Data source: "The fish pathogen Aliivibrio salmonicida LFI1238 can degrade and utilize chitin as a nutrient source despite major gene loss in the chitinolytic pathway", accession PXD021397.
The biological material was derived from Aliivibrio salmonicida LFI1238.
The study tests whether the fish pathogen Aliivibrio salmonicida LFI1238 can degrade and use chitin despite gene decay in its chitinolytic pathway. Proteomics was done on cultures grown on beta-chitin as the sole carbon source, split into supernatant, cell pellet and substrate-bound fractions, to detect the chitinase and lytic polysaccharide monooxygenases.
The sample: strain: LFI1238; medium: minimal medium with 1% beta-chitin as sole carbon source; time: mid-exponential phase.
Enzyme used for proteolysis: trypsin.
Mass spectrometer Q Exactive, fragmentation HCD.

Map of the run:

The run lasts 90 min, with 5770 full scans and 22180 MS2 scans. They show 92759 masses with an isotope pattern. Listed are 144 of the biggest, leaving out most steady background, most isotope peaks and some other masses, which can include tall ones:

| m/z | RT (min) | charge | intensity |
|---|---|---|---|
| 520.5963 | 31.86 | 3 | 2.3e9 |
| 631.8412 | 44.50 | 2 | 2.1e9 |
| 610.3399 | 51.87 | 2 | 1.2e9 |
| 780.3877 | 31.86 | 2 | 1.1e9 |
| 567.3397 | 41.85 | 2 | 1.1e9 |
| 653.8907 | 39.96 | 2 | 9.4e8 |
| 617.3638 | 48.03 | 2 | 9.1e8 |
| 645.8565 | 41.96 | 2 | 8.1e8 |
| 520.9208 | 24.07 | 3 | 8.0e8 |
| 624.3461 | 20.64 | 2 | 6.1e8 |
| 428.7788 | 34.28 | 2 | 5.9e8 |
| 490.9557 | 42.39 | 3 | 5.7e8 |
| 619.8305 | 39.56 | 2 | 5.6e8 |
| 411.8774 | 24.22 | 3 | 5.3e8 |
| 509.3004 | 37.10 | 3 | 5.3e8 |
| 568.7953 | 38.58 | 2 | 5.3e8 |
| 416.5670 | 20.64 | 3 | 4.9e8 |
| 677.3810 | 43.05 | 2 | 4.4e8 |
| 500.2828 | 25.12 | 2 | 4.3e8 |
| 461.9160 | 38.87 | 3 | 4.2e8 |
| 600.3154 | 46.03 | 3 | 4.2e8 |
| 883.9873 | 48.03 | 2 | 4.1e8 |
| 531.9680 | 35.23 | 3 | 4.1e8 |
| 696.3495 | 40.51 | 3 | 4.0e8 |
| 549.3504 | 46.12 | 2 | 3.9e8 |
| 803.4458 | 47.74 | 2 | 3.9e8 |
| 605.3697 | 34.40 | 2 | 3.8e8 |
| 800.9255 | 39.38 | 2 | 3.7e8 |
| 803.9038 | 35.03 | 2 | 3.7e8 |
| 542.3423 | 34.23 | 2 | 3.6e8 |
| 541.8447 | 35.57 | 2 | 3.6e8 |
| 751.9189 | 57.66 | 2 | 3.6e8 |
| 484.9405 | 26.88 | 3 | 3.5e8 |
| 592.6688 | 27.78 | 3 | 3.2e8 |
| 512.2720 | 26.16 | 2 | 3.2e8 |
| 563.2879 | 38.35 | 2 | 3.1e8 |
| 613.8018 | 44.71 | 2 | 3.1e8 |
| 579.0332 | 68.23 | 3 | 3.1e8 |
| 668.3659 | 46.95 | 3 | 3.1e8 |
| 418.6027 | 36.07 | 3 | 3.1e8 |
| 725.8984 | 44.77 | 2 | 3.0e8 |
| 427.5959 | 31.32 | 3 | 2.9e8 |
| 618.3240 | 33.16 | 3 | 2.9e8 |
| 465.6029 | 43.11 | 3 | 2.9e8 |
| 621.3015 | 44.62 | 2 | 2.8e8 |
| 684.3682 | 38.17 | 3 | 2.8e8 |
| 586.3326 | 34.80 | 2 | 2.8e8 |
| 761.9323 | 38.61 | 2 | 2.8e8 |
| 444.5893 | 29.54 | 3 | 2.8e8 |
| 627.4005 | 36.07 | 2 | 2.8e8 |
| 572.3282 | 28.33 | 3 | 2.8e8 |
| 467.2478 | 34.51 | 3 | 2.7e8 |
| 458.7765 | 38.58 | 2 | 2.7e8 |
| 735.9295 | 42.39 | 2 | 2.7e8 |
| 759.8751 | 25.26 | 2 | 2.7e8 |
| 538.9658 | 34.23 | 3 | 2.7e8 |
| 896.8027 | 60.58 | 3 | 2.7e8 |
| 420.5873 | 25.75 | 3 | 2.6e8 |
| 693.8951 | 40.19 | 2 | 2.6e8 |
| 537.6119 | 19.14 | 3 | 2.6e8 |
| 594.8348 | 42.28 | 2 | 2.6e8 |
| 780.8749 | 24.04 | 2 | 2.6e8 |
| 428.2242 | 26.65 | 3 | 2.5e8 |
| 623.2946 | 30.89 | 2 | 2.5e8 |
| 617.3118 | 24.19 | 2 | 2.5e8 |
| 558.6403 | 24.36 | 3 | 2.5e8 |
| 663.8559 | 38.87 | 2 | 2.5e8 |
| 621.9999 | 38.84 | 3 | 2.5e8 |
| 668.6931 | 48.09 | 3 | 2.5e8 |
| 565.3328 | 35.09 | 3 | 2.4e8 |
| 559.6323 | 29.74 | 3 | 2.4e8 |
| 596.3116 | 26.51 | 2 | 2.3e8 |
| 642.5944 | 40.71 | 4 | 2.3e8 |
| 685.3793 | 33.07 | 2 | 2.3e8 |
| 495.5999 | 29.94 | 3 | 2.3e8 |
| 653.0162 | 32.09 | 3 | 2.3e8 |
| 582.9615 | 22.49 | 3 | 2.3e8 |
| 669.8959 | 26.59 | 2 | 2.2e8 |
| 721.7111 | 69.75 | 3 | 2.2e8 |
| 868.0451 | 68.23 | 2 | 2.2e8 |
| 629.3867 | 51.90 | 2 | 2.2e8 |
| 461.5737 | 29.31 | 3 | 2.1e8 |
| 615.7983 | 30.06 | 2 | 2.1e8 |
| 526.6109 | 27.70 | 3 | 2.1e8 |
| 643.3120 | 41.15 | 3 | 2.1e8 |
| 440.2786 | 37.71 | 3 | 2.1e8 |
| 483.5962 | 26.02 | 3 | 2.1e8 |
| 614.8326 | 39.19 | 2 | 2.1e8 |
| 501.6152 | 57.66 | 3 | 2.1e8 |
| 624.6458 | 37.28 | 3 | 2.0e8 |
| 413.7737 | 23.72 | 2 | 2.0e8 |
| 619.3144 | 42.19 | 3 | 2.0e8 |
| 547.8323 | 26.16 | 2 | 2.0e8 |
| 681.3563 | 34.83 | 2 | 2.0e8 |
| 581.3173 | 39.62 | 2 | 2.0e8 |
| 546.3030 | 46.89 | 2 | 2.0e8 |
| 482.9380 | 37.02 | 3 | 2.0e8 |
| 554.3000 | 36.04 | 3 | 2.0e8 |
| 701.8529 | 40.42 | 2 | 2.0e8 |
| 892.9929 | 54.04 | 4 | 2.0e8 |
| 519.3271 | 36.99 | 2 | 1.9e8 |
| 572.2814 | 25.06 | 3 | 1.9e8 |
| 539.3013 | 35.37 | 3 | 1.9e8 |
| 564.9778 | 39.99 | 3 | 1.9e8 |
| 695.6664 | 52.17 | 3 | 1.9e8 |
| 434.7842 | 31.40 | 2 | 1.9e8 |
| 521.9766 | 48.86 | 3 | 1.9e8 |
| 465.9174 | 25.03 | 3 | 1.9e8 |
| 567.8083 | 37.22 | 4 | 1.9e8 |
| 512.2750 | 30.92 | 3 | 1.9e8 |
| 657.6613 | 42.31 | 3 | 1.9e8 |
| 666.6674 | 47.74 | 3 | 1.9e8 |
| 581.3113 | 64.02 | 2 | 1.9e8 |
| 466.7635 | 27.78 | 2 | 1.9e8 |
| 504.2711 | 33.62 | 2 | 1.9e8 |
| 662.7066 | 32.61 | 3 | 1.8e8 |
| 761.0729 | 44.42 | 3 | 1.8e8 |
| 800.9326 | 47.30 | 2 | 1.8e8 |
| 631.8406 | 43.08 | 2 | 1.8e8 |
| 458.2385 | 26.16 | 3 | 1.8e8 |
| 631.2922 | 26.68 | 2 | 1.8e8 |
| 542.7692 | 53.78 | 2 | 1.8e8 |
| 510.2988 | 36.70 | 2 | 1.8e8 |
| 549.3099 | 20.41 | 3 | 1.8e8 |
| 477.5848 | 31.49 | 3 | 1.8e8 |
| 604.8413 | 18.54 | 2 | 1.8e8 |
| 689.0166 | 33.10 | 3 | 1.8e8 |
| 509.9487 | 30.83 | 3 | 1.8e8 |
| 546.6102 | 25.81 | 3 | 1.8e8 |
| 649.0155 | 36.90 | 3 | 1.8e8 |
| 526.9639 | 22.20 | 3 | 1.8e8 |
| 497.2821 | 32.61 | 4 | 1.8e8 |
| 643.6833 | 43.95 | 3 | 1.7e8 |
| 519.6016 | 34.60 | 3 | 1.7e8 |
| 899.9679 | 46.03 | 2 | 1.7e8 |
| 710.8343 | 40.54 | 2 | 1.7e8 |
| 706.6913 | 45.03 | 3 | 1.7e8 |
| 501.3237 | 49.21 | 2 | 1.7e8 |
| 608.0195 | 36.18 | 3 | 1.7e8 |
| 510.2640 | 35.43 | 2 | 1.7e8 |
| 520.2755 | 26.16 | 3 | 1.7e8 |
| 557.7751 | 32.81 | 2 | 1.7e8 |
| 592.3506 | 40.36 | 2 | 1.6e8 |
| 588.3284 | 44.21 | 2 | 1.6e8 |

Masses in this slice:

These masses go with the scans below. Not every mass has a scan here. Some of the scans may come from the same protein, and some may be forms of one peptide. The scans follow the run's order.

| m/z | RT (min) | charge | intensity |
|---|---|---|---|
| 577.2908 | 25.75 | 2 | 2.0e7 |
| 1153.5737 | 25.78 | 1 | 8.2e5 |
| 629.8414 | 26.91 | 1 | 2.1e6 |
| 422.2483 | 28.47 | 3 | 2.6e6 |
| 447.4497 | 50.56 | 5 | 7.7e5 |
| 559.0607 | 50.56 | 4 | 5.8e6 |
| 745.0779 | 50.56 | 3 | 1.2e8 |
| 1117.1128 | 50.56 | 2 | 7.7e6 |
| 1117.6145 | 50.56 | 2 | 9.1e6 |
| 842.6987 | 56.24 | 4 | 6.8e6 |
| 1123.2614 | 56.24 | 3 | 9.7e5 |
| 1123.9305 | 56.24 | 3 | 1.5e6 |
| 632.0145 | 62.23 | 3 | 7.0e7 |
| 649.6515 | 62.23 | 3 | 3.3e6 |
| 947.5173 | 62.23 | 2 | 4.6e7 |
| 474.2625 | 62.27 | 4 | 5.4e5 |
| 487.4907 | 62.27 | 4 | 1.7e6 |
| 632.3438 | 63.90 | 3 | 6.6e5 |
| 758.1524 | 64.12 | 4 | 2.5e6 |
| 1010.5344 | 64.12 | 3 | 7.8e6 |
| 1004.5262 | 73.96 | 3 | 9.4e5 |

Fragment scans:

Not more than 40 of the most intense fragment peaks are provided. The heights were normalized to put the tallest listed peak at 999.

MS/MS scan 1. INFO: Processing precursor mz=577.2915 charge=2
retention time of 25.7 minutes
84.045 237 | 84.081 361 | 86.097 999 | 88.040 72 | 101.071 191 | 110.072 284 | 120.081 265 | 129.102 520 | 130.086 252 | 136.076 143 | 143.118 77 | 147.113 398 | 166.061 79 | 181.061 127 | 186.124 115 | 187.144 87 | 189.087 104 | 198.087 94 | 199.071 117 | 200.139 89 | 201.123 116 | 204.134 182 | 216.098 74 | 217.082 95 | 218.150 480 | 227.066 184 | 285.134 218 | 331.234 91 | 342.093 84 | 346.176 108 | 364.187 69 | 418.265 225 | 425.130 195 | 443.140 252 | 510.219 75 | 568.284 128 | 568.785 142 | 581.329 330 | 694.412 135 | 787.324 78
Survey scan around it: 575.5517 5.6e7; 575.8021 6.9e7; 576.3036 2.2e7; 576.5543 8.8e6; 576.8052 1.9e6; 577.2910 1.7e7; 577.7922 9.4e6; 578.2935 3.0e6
Marked peaks:
- y1+ +K, 147.113
- y2+ +A, 218.150
- y3+ +I, 331.234
- y4+ +S, 418.265
- y5+ +Y, 581.329
- y6+ +L, 694.412
- y1-H2O+, 129.102
- y1-NH3+, 130.086
- y2-H2O+, 200.139
- y2-NH3+, 201.123
- b2-NH3+, 227.066
- b3-NH3+, 342.093
- b4-NH3+, 443.140
- a1+, 101.071
- a2+, 216.098
- precursor-H2O++, 568.284
- DT-CO internal, 189.087
- DT-H2O internal, 199.071
- DT internal, 217.082
- LYS-H2O internal, 346.176
- LYS internal, 364.187
- imm(Q-NH3), 84.045
- imm(K-NH3), 84.081
- imm(L/I), 86.097
- imm(D), 88.040
- imm(Y), 136.076
- precursor-H2O++ iso1, 568.785
Best hit: QDDTLYSIAK - almost certain
From: Cell wall lytic enzyme (VSAL_I1622, B6EMC4)

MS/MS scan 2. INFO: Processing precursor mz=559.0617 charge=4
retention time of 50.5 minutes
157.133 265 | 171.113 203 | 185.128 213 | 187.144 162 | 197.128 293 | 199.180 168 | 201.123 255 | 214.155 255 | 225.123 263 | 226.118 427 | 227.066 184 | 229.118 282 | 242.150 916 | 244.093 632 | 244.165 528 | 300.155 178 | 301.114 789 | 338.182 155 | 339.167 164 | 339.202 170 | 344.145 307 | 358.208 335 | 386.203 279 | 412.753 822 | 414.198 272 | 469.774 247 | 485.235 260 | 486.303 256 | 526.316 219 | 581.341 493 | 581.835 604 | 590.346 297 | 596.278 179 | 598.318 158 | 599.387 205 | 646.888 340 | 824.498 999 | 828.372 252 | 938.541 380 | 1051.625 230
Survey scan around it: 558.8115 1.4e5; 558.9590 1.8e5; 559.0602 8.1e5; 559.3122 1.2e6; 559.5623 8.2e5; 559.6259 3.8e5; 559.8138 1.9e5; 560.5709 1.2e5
Marked peaks:
- y2+ +PK, 244.165
- y3+ +N, 358.208
- y4+ +K, 486.303
- y5+ +I, 599.387
- y7+ +PQ, 824.498
- y7++, 412.753
- y8+ +N, 938.541
- y8++, 469.774
- y9+ +L, 1051.625
- y9++, 526.316
- y10++ +Q, 590.346
- y11++ +L, 646.888
- b2+ +DQ, 244.093
- b3+ +G, 301.114
- b4+ +I, 414.198
- b5+ +A, 485.235
- b6+ +L, 598.318
- b8+ +DD, 828.372
- y10-NH3++, 581.835
- b2-NH3+, 227.066
- a4+, 386.203
- IA-CO internal, 157.133
- GI internal, 171.113
- IA internal, 185.128
- LD-CO internal, 201.123
- LQ-CO internal, 214.155
- PQ internal, 226.118
- LD internal, 229.118
- LQ internal, 242.150
- ALD internal, 300.155
- PQI internal, 339.202
- LDD internal, 344.145
- PQIKN internal, 581.341
Best hit: DQGIALDDLLQLNPQIKNPK - almost certain
From: Cell wall lytic enzyme (VSAL_I1622, B6EMC4)

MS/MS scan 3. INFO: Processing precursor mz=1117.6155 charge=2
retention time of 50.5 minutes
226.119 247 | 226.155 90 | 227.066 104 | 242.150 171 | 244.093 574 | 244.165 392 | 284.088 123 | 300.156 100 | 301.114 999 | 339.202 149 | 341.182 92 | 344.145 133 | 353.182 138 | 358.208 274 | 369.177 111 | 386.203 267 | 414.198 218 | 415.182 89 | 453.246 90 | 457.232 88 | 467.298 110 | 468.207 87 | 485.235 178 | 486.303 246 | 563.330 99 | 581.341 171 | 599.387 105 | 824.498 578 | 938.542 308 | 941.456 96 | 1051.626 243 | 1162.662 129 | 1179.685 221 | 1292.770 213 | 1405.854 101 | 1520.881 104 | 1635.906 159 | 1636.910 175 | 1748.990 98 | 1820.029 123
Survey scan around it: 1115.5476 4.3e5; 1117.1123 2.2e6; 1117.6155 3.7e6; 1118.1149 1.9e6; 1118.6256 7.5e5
Marked peaks:
- y2+ +PK, 244.165
- y3+ +N, 358.208
- y4+ +K, 486.303
- y5+ +I, 599.387
- y7+ +PQ, 824.498
- y8+ +N, 938.542
- y9+ +L, 1051.626
- y10+ +Q, 1179.685
- y11+ +L, 1292.770
- y12+ +L, 1405.854
- y13+ +D, 1520.881
- y14+ +D, 1635.906
- y15+ +L, 1748.990
- y16+ +A, 1820.029
- b2+ +DQ, 244.093
- b3+ +G, 301.114
- b4+ +I, 414.198
- b5+ +A, 485.235
- b9+, 941.456
- y2-H2O+, 226.155
- y3-NH3+, 341.182
- y10-NH3+, 1162.662
- b2-NH3+, 227.066
- b3-NH3+, 284.088
- b5-NH3+, 468.207
- a4+, 386.203
- PQ internal, 226.119
- LQ internal, 242.150
- ALD internal, 300.156
- PQI internal, 339.202
- LDD internal, 344.145
- ALDD internal, 415.182
- QLNP internal, 453.246
- LDDL internal, 457.232
- PQIK internal, 467.298
- PQIKN internal, 581.341
- y14+ iso1, 1636.910
Best hit: DQGIALDDLLQLNPQIKNPK as its M+1 isotope - almost certain
From: Cell wall lytic enzyme (VSAL_I1622, B6EMC4)

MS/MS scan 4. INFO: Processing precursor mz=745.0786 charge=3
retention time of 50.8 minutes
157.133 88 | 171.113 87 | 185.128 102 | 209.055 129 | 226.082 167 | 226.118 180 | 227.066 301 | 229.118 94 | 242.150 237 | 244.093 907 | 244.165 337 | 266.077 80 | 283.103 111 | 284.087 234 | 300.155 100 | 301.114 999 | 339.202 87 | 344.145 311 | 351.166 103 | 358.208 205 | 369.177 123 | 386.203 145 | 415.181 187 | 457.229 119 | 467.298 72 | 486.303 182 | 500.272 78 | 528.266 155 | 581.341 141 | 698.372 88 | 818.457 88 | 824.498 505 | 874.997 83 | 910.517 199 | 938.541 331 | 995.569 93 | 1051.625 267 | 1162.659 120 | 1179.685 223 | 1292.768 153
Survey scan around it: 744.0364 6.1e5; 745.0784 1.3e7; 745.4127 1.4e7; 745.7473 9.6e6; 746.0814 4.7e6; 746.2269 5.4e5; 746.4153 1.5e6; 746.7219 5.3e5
The same neutral mass as scan 2, in a different charge state and at about the same time. Recurring here: that scan's b2+, b3+, y2+, y3+, y4+, y7+, y8+ and y9+.
Marked peaks:
- y2+ +PK, 244.165
- y3+ +N, 358.208
- y4+ +K, 486.303
- y7+ +PQI, 824.498
- y8+ +N, 938.541
- y9+ +L, 1051.625
- y10+ +Q, 1179.685
- y11+ +L, 1292.768
- y14++ +DDL, 818.457
- y15++ +L, 874.997
- y16++ +A, 910.517
- y18++ +GI, 995.569
- b2+ +DQ, 244.093
- b3+ +G, 301.114
- y10-NH3+, 1162.659
- b2-H2O+, 226.082
- b2-NH3+, 227.066
- b3-H2O+, 283.103
- b3-NH3+, 284.087
- IA-CO internal, 157.133
- GI internal, 171.113
- IA internal, 185.128
- PQ internal, 226.118
- LD internal, 229.118
- LQ internal, 242.150
- ALD internal, 300.155
- PQI internal, 339.202
- LDD internal, 344.145
- ALDD internal, 415.181
- LDDL internal, 457.229
- PQIK internal, 467.298
- PQIKN internal, 581.341
Best hit: DQGIALDDLLQLNPQIKNPK - almost certain
From: Cell wall lytic enzyme (VSAL_I1622, B6EMC4)

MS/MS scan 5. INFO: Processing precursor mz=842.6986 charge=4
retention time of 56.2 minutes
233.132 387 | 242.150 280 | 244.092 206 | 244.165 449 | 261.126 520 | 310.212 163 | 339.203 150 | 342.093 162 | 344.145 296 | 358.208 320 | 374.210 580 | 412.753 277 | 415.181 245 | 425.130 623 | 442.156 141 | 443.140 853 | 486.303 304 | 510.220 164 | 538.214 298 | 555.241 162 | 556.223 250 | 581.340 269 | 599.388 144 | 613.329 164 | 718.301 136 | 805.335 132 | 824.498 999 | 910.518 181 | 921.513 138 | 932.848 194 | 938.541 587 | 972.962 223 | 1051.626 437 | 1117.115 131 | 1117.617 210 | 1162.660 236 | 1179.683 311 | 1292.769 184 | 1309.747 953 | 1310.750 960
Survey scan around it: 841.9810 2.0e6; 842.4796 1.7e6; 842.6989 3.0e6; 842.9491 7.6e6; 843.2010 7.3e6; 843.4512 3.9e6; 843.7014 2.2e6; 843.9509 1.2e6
Against scan 2, the neutral mass is about 1134.55 Da heavier. The peaks in common include that scan's y2+, y3+, y4+, y5+, y7+, y7++, y8+ and y9+.
Marked peaks:
- y2+ +PK, 244.165
- y3+ +N, 358.208
- y4+ +K, 486.303
- y5+ +I, 599.388
- y7+ +PQ, 824.498
- y7++, 412.753
- y8+ +N, 938.541
- y9+ +L, 1051.626
- y10+ +Q, 1179.683
- y11+ +L, 1292.769
- y16++, 910.518
- y20++, 1117.115
- b2+ +QD, 244.092
- y8-NH3+, 921.513
- y10-NH3+, 1162.660
- b3-NH3+, 342.093
- b4-H2O+, 442.156
- b4-NH3+, 443.140
- b5-H2O+, 555.241
- b5-NH3+, 556.223
- b6-H2O+, 718.301
- b7-H2O+, 805.335
- b18-H2O++, 972.962
- LQ internal, 242.150
- PQI internal, 339.203
- LDD internal, 344.145
- ALDD internal, 415.181
- PQIKN internal, 581.340
- y20++ iso1, 1117.617
Best hit: QDDTLYSIAKDQGIALDDLLQLNPQIKNPK - highly likely
From: Cell wall lytic enzyme (VSAL_I1622, B6EMC4)

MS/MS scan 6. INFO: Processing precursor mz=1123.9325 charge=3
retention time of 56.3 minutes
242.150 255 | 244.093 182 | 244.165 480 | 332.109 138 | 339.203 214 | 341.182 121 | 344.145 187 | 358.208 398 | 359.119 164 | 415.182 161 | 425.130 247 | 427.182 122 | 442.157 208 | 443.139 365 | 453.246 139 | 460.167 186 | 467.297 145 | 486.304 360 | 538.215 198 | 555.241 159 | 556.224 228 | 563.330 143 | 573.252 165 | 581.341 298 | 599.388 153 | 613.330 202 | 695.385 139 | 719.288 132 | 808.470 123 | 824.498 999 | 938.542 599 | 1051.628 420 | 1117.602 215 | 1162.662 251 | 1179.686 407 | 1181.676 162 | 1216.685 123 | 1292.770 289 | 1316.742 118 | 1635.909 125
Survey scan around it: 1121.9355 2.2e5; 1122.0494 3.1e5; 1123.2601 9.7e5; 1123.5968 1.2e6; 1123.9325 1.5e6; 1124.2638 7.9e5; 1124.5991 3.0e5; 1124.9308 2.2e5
Marked peaks:
- y2+ +PK, 244.165
- y3+ +N, 358.208
- y4+ +K, 486.304
- y5+ +I, 599.388
- y7+ +PQ, 824.498
- y8+ +N, 938.542
- y9+ +L, 1051.628
- y10+ +Q, 1179.686
- y11+ +L, 1292.770
- y14+ +DDL, 1635.909
- y22++, 1216.685
- y24++ +SI, 1316.742
- b2+ +QD, 244.093
- b3+ +D, 359.119
- b4+ +T, 460.167
- b5+ +L, 573.252
- y3-NH3+, 341.182
- y10-NH3+, 1162.662
- b4-H2O+, 442.157
- b4-NH3+, 443.139
- b5-H2O+, 555.241
- b5-NH3+, 556.224
- b6-NH3+, 719.288
- LQ internal, 242.150
- DDT internal, 332.109
- PQI internal, 339.203
- LDD internal, 344.145
- ALDD internal, 415.182
- QLNP internal, 453.246
- PQIK internal, 467.297
- PQIKN internal, 581.341
Best hit: QDDTLYSIAKDQGIALDDLLQLNPQIKNPK as its M+2 isotope - almost certain
From: Cell wall lytic enzyme (VSAL_I1622, B6EMC4)

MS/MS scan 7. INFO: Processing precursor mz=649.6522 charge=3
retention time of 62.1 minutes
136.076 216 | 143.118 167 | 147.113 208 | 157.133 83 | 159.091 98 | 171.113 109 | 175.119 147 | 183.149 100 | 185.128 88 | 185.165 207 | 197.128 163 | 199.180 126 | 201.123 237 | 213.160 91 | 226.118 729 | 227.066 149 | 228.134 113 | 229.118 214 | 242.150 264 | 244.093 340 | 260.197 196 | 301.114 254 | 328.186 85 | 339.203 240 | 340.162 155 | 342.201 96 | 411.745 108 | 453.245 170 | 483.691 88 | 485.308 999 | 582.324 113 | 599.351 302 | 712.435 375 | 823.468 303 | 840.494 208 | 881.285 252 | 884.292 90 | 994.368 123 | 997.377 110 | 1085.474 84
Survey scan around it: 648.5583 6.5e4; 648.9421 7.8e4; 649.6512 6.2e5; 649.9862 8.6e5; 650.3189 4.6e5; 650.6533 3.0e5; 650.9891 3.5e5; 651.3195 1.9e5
Marked peaks:
- y1+ +K, 147.113
- y2+ +I, 260.197
- y4+ +PQ, 485.308
- y5+ +N, 599.351
- y6+ +L, 712.435
- y7+ +Q, 840.494
- b2+ +DQ, 244.093
- b3+ +G, 301.114
- b8+, 881.285
- b9+ +L, 994.368
- y5-NH3+, 582.324
- y7-NH3+, 823.468
- b2-NH3+, 227.066
- GI-CO internal, 143.118
- IA-CO internal, 157.133
- GI internal, 171.113
- IA internal, 185.128
- DL-CO internal, 201.123
- PQ internal, 226.118
- LN internal, 228.134
- DL internal, 229.118
- LQ internal, 242.150
- PQI internal, 339.203
- NPQ internal, 340.162
- DLL internal, 342.201
- QLNP internal, 453.245
Best hit: DQGIALDDLLQLNPQIK + an iron(III) ion in place of three protons (+52.911 Da) (site open) - highly likely
From: Cell wall lytic enzyme (VSAL_I1622, B6EMC4)

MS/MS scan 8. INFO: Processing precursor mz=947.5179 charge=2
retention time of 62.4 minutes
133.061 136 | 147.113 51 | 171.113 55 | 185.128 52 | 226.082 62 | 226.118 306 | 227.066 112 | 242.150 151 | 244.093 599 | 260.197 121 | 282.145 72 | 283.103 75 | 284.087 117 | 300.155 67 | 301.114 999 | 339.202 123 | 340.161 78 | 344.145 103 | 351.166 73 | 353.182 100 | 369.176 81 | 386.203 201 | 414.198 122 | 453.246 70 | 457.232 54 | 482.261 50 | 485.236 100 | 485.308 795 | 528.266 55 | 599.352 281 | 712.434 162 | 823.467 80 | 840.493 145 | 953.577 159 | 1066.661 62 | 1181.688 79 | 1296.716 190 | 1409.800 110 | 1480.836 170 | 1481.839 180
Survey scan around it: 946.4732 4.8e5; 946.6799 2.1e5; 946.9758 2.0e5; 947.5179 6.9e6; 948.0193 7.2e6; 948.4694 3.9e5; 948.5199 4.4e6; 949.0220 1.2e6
Relative to scan 7, the neutral mass is about 52.91 Da lighter. Recurring here: scan 7's b2+, b3+, y1+, y2+, y4+, y5+, y6+ and y7+.
Marked peaks:
- y1+ +K, 147.113
- y2+ +I, 260.197
- y4+ +PQ, 485.308
- y5+ +N, 599.352
- y6+ +L, 712.434
- y7+ +Q, 840.493
- y8+ +L, 953.577
- y9+ +L, 1066.661
- y10+ +D, 1181.688
- y11+ +D, 1296.716
- y12+ +L, 1409.800
- y13+ +A, 1480.836
- b2+ +DQ, 244.093
- b3+ +G, 301.114
- b4+ +I, 414.198
- b5+ +A, 485.236
- y7-NH3+, 823.467
- b2-H2O+, 226.082
- b2-NH3+, 227.066
- b3-H2O+, 283.103
- b3-NH3+, 284.087
- a4+, 386.203
- GI internal, 171.113
- IA internal, 185.128
- PQ internal, 226.118
- LQ internal, 242.150
- ALD internal, 300.155
- PQI internal, 339.202
- NPQ internal, 340.161
- LDD internal, 344.145
- QLNP internal, 453.246
- LDDL internal, 457.232
- y13+ iso1, 1481.839
Best hit: DQGIALDDLLQLNPQIK - almost certain
From: Cell wall lytic enzyme (VSAL_I1622, B6EMC4)

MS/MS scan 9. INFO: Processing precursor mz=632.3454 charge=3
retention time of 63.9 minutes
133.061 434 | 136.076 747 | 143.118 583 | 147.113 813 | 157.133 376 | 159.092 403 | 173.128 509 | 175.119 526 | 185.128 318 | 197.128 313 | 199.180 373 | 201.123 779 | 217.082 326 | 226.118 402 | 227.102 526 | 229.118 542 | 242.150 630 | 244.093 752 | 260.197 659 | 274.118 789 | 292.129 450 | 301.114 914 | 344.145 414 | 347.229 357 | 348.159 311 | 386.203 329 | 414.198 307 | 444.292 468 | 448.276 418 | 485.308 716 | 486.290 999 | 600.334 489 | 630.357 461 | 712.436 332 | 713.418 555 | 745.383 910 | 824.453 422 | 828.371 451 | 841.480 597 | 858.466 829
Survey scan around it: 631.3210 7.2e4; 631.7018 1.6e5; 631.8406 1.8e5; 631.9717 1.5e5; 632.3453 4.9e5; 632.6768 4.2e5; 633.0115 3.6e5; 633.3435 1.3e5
Compared with scan 8, the neutral mass is about 0.99 Da heavier. Shared peaks include that scan's b2+, b3+, b4+, y1+, y2+ and y4+. Shifted by that mass: that scan's y5+ to 600.334, y6+ to 713.418, y7+ to 841.480.
Marked peaks:
- y1+ +K, 147.113
- y2+ +I, 260.197
- y4+ +PQ, 485.308
- y5+ +N(deam), 600.334
- y6+ +L, 713.418
- y7+ +Q, 841.480
- b2+ +DQ, 244.093
- b3+ +G, 301.114
- b4+ +I, 414.198
- b8+, 828.371
- y7-NH3+, 824.453
- a4+, 386.203
- GIA internal, 242.150
- LDD internal, 344.145
Best hit: DQGIALDDLLQLN(deam)PQIK - more likely than not; DQGIALDDLLQLNPQ(deam)IK - less likely
Localization is not certain.
From: Cell wall lytic enzyme (VSAL_I1622, B6EMC4)

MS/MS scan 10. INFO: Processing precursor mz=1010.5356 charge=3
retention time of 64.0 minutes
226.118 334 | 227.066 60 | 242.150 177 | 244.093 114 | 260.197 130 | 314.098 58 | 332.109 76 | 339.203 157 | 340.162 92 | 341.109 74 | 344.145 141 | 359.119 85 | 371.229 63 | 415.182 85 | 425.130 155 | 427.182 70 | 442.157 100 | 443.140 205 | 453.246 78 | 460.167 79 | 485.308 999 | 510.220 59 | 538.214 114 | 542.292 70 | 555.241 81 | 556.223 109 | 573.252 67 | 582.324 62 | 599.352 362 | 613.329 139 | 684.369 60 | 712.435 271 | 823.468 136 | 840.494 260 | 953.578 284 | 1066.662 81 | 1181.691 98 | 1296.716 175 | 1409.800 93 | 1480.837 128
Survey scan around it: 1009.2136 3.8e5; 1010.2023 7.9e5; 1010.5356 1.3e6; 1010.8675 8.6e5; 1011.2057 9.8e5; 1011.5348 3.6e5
Marked peaks:
- y2+ +IK, 260.197
- y4+ +PQ, 485.308
- y5+ +N, 599.352
- y6+ +L, 712.435
- y7+ +Q, 840.494
- y8+ +L, 953.578
- y9+ +L, 1066.662
- y10+ +D, 1181.691
- y11+ +D, 1296.716
- y12+ +L, 1409.800
- y13+ +A, 1480.837
- b2+ +QD, 244.093
- b3+ +D, 359.119
- b4+ +T, 460.167
- b5+ +L, 573.252
- y3-NH3+, 371.229
- y5-NH3+, 582.324
- y7-NH3+, 823.468
- b2-NH3+, 227.066
- b3-H2O+, 341.109
- b4-H2O+, 442.157
- b4-NH3+, 443.140
- b5-H2O+, 555.241
- b5-NH3+, 556.223
- PQ internal, 226.118
- LQ internal, 242.150
- DDT-H2O internal, 314.098
- DDT internal, 332.109
- PQI internal, 339.203
- NPQ internal, 340.162
- LDD internal, 344.145
- ALDD internal, 415.182
- QLNP internal, 453.246
Best hit: QDDTLYSIAKDQGIALDDLLQLNPQIK as its M+1 isotope - almost certain
From: Cell wall lytic enzyme (VSAL_I1622, B6EMC4)

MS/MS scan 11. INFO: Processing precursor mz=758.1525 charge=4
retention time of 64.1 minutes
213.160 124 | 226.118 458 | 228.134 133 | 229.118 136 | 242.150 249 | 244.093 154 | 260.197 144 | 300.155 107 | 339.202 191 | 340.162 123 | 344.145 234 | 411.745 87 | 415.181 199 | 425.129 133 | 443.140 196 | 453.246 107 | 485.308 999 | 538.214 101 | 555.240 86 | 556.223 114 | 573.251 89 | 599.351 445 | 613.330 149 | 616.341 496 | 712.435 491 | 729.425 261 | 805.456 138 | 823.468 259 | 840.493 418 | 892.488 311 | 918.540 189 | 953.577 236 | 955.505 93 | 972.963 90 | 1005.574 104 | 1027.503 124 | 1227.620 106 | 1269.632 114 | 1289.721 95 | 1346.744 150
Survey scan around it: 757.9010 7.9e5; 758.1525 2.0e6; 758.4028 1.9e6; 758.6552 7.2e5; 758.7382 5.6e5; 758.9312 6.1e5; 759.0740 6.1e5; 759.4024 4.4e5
Marked peaks:
- y2+ +IK, 260.197
- y4+ +PQ, 485.308
- y5+ +N, 599.351
- y6+ +L, 712.435
- y7+ +Q, 840.493
- y8+ +L, 953.577
- b2+ +QD, 244.093
- b5+ +DTL, 573.251
- y7-NH3+, 823.468
- b4-NH3+, 443.140
- b5-H2O+, 555.240
- b5-NH3+, 556.223
- b18-H2O++, 972.963
- PQ internal, 226.118
- LN internal, 228.134
- LD internal, 229.118
- LQ internal, 242.150
- ALD internal, 300.155
- PQI internal, 339.202
- NPQ internal, 340.162
- LDD internal, 344.145
- ALDD internal, 415.181
- QLNP internal, 453.246
Best hit: QDDTLYSIAKDQGIALDDLLQLNPQIK as its M+1 isotope - highly likely
From: Cell wall lytic enzyme (VSAL_I1622, B6EMC4)

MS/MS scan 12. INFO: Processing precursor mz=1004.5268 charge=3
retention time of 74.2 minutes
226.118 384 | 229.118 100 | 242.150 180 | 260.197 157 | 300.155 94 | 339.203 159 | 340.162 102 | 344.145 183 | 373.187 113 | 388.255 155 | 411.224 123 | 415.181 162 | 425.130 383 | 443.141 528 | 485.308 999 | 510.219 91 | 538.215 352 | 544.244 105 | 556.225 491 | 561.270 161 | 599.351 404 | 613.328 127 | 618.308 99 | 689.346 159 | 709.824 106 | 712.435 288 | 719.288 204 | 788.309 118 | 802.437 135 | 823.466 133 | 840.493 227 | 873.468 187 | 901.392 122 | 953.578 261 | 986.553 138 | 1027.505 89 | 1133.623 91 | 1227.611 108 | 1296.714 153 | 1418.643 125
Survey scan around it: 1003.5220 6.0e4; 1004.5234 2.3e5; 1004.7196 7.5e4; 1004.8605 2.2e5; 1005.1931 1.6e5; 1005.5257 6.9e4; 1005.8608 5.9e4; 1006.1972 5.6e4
Compared with scan 8, the neutral mass is about 1117.54 Da heavier. Recurring here: that scan's y2+, y4+, y5+, y6+, y7+, y8+ and y11+. Moved by the same mass: scan 8's b3+ to 1418.643 (b13+ here).
Marked peaks:
- y2+ +IK, 260.197
- y3+ +Q, 388.255
- y4+ +P, 485.308
- y5+ +N, 599.351
- y6+ +L, 712.435
- y7+ +Q, 840.493
- y8+ +L, 953.578
- y11+ +DDL, 1296.714
- b4+, 443.141
- b5+ +L, 556.225
- b6+ +Y, 719.288
- b13+, 1418.643
- b13++, 709.824
- y7-NH3+, 823.466
- b4-H2O+, 425.130
- b5-H2O+, 538.215
- b7-H2O+, 788.309
- b8-H2O+, 901.392
- PQ internal, 226.118
- LD internal, 229.118
- LQ internal, 242.150
- ALD internal, 300.155
- PQI internal, 339.203
- NPQ internal, 340.162
- LDD internal, 344.145
- ALDD internal, 415.181
Best hit: (pyro)-QDDTLYSIAKDQGIALDDLLQLNPQIK - highly likely
From: Cell wall lytic enzyme (VSAL_I1622, B6EMC4)

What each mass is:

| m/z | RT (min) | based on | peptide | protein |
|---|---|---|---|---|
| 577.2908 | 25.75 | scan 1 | QDDTLYSIAK | Cell wall lytic enzyme (B6EMC4) |
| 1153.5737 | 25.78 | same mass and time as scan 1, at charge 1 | QDDTLYSIAK | Cell wall lytic enzyme (B6EMC4) |
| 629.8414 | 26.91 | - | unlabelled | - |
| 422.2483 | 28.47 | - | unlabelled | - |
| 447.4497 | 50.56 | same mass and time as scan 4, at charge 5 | DQGIALDDLLQLNPQIKNPK | Cell wall lytic enzyme (B6EMC4) |
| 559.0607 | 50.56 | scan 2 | DQGIALDDLLQLNPQIKNPK | Cell wall lytic enzyme (B6EMC4) |
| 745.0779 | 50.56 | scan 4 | DQGIALDDLLQLNPQIKNPK | Cell wall lytic enzyme (B6EMC4) |
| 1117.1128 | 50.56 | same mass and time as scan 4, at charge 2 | DQGIALDDLLQLNPQIKNPK | Cell wall lytic enzyme (B6EMC4) |
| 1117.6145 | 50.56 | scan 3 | DQGIALDDLLQLNPQIKNPK as its M+1 isotope | Cell wall lytic enzyme (B6EMC4) |
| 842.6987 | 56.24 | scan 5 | QDDTLYSIAKDQGIALDDLLQLNPQIKNPK | Cell wall lytic enzyme (B6EMC4) |
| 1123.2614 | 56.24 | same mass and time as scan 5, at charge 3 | QDDTLYSIAKDQGIALDDLLQLNPQIKNPK | Cell wall lytic enzyme (B6EMC4) |
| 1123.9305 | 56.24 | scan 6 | QDDTLYSIAKDQGIALDDLLQLNPQIKNPK as its M+2 isotope | Cell wall lytic enzyme (B6EMC4) |
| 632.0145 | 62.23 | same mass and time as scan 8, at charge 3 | DQGIALDDLLQLNPQIK | Cell wall lytic enzyme (B6EMC4) |
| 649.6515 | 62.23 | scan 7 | DQGIALDDLLQLNPQIK + an iron(III) ion in place of three protons (+52.911 Da) (site open) | Cell wall lytic enzyme (B6EMC4) |
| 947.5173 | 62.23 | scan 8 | DQGIALDDLLQLNPQIK | Cell wall lytic enzyme (B6EMC4) |
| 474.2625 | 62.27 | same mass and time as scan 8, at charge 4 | DQGIALDDLLQLNPQIK | Cell wall lytic enzyme (B6EMC4) |
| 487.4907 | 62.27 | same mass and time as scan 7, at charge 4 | DQGIALDDLLQLNPQIK + an iron(III) ion in place of three protons (+52.911 Da) (site open) | Cell wall lytic enzyme (B6EMC4) |
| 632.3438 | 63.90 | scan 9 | DQGIALDDLLQLN(deam)PQIK (site uncertain) | Cell wall lytic enzyme (B6EMC4) |
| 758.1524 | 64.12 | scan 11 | QDDTLYSIAKDQGIALDDLLQLNPQIK as its M+1 isotope | Cell wall lytic enzyme (B6EMC4) |
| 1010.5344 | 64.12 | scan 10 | QDDTLYSIAKDQGIALDDLLQLNPQIK as its M+1 isotope | Cell wall lytic enzyme (B6EMC4) |
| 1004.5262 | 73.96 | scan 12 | (pyro)-QDDTLYSIAKDQGIALDDLLQLNPQIK | Cell wall lytic enzyme (B6EMC4) |

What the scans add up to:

- Scans 1, 2, 3, 4, 5, 6, 7, 8, 9, 10, 11 and 12: 5 peptides of Cell wall lytic enzyme (VSAL_I1622, B6EMC4). These scans cover residues 96-125 of its 136 residues.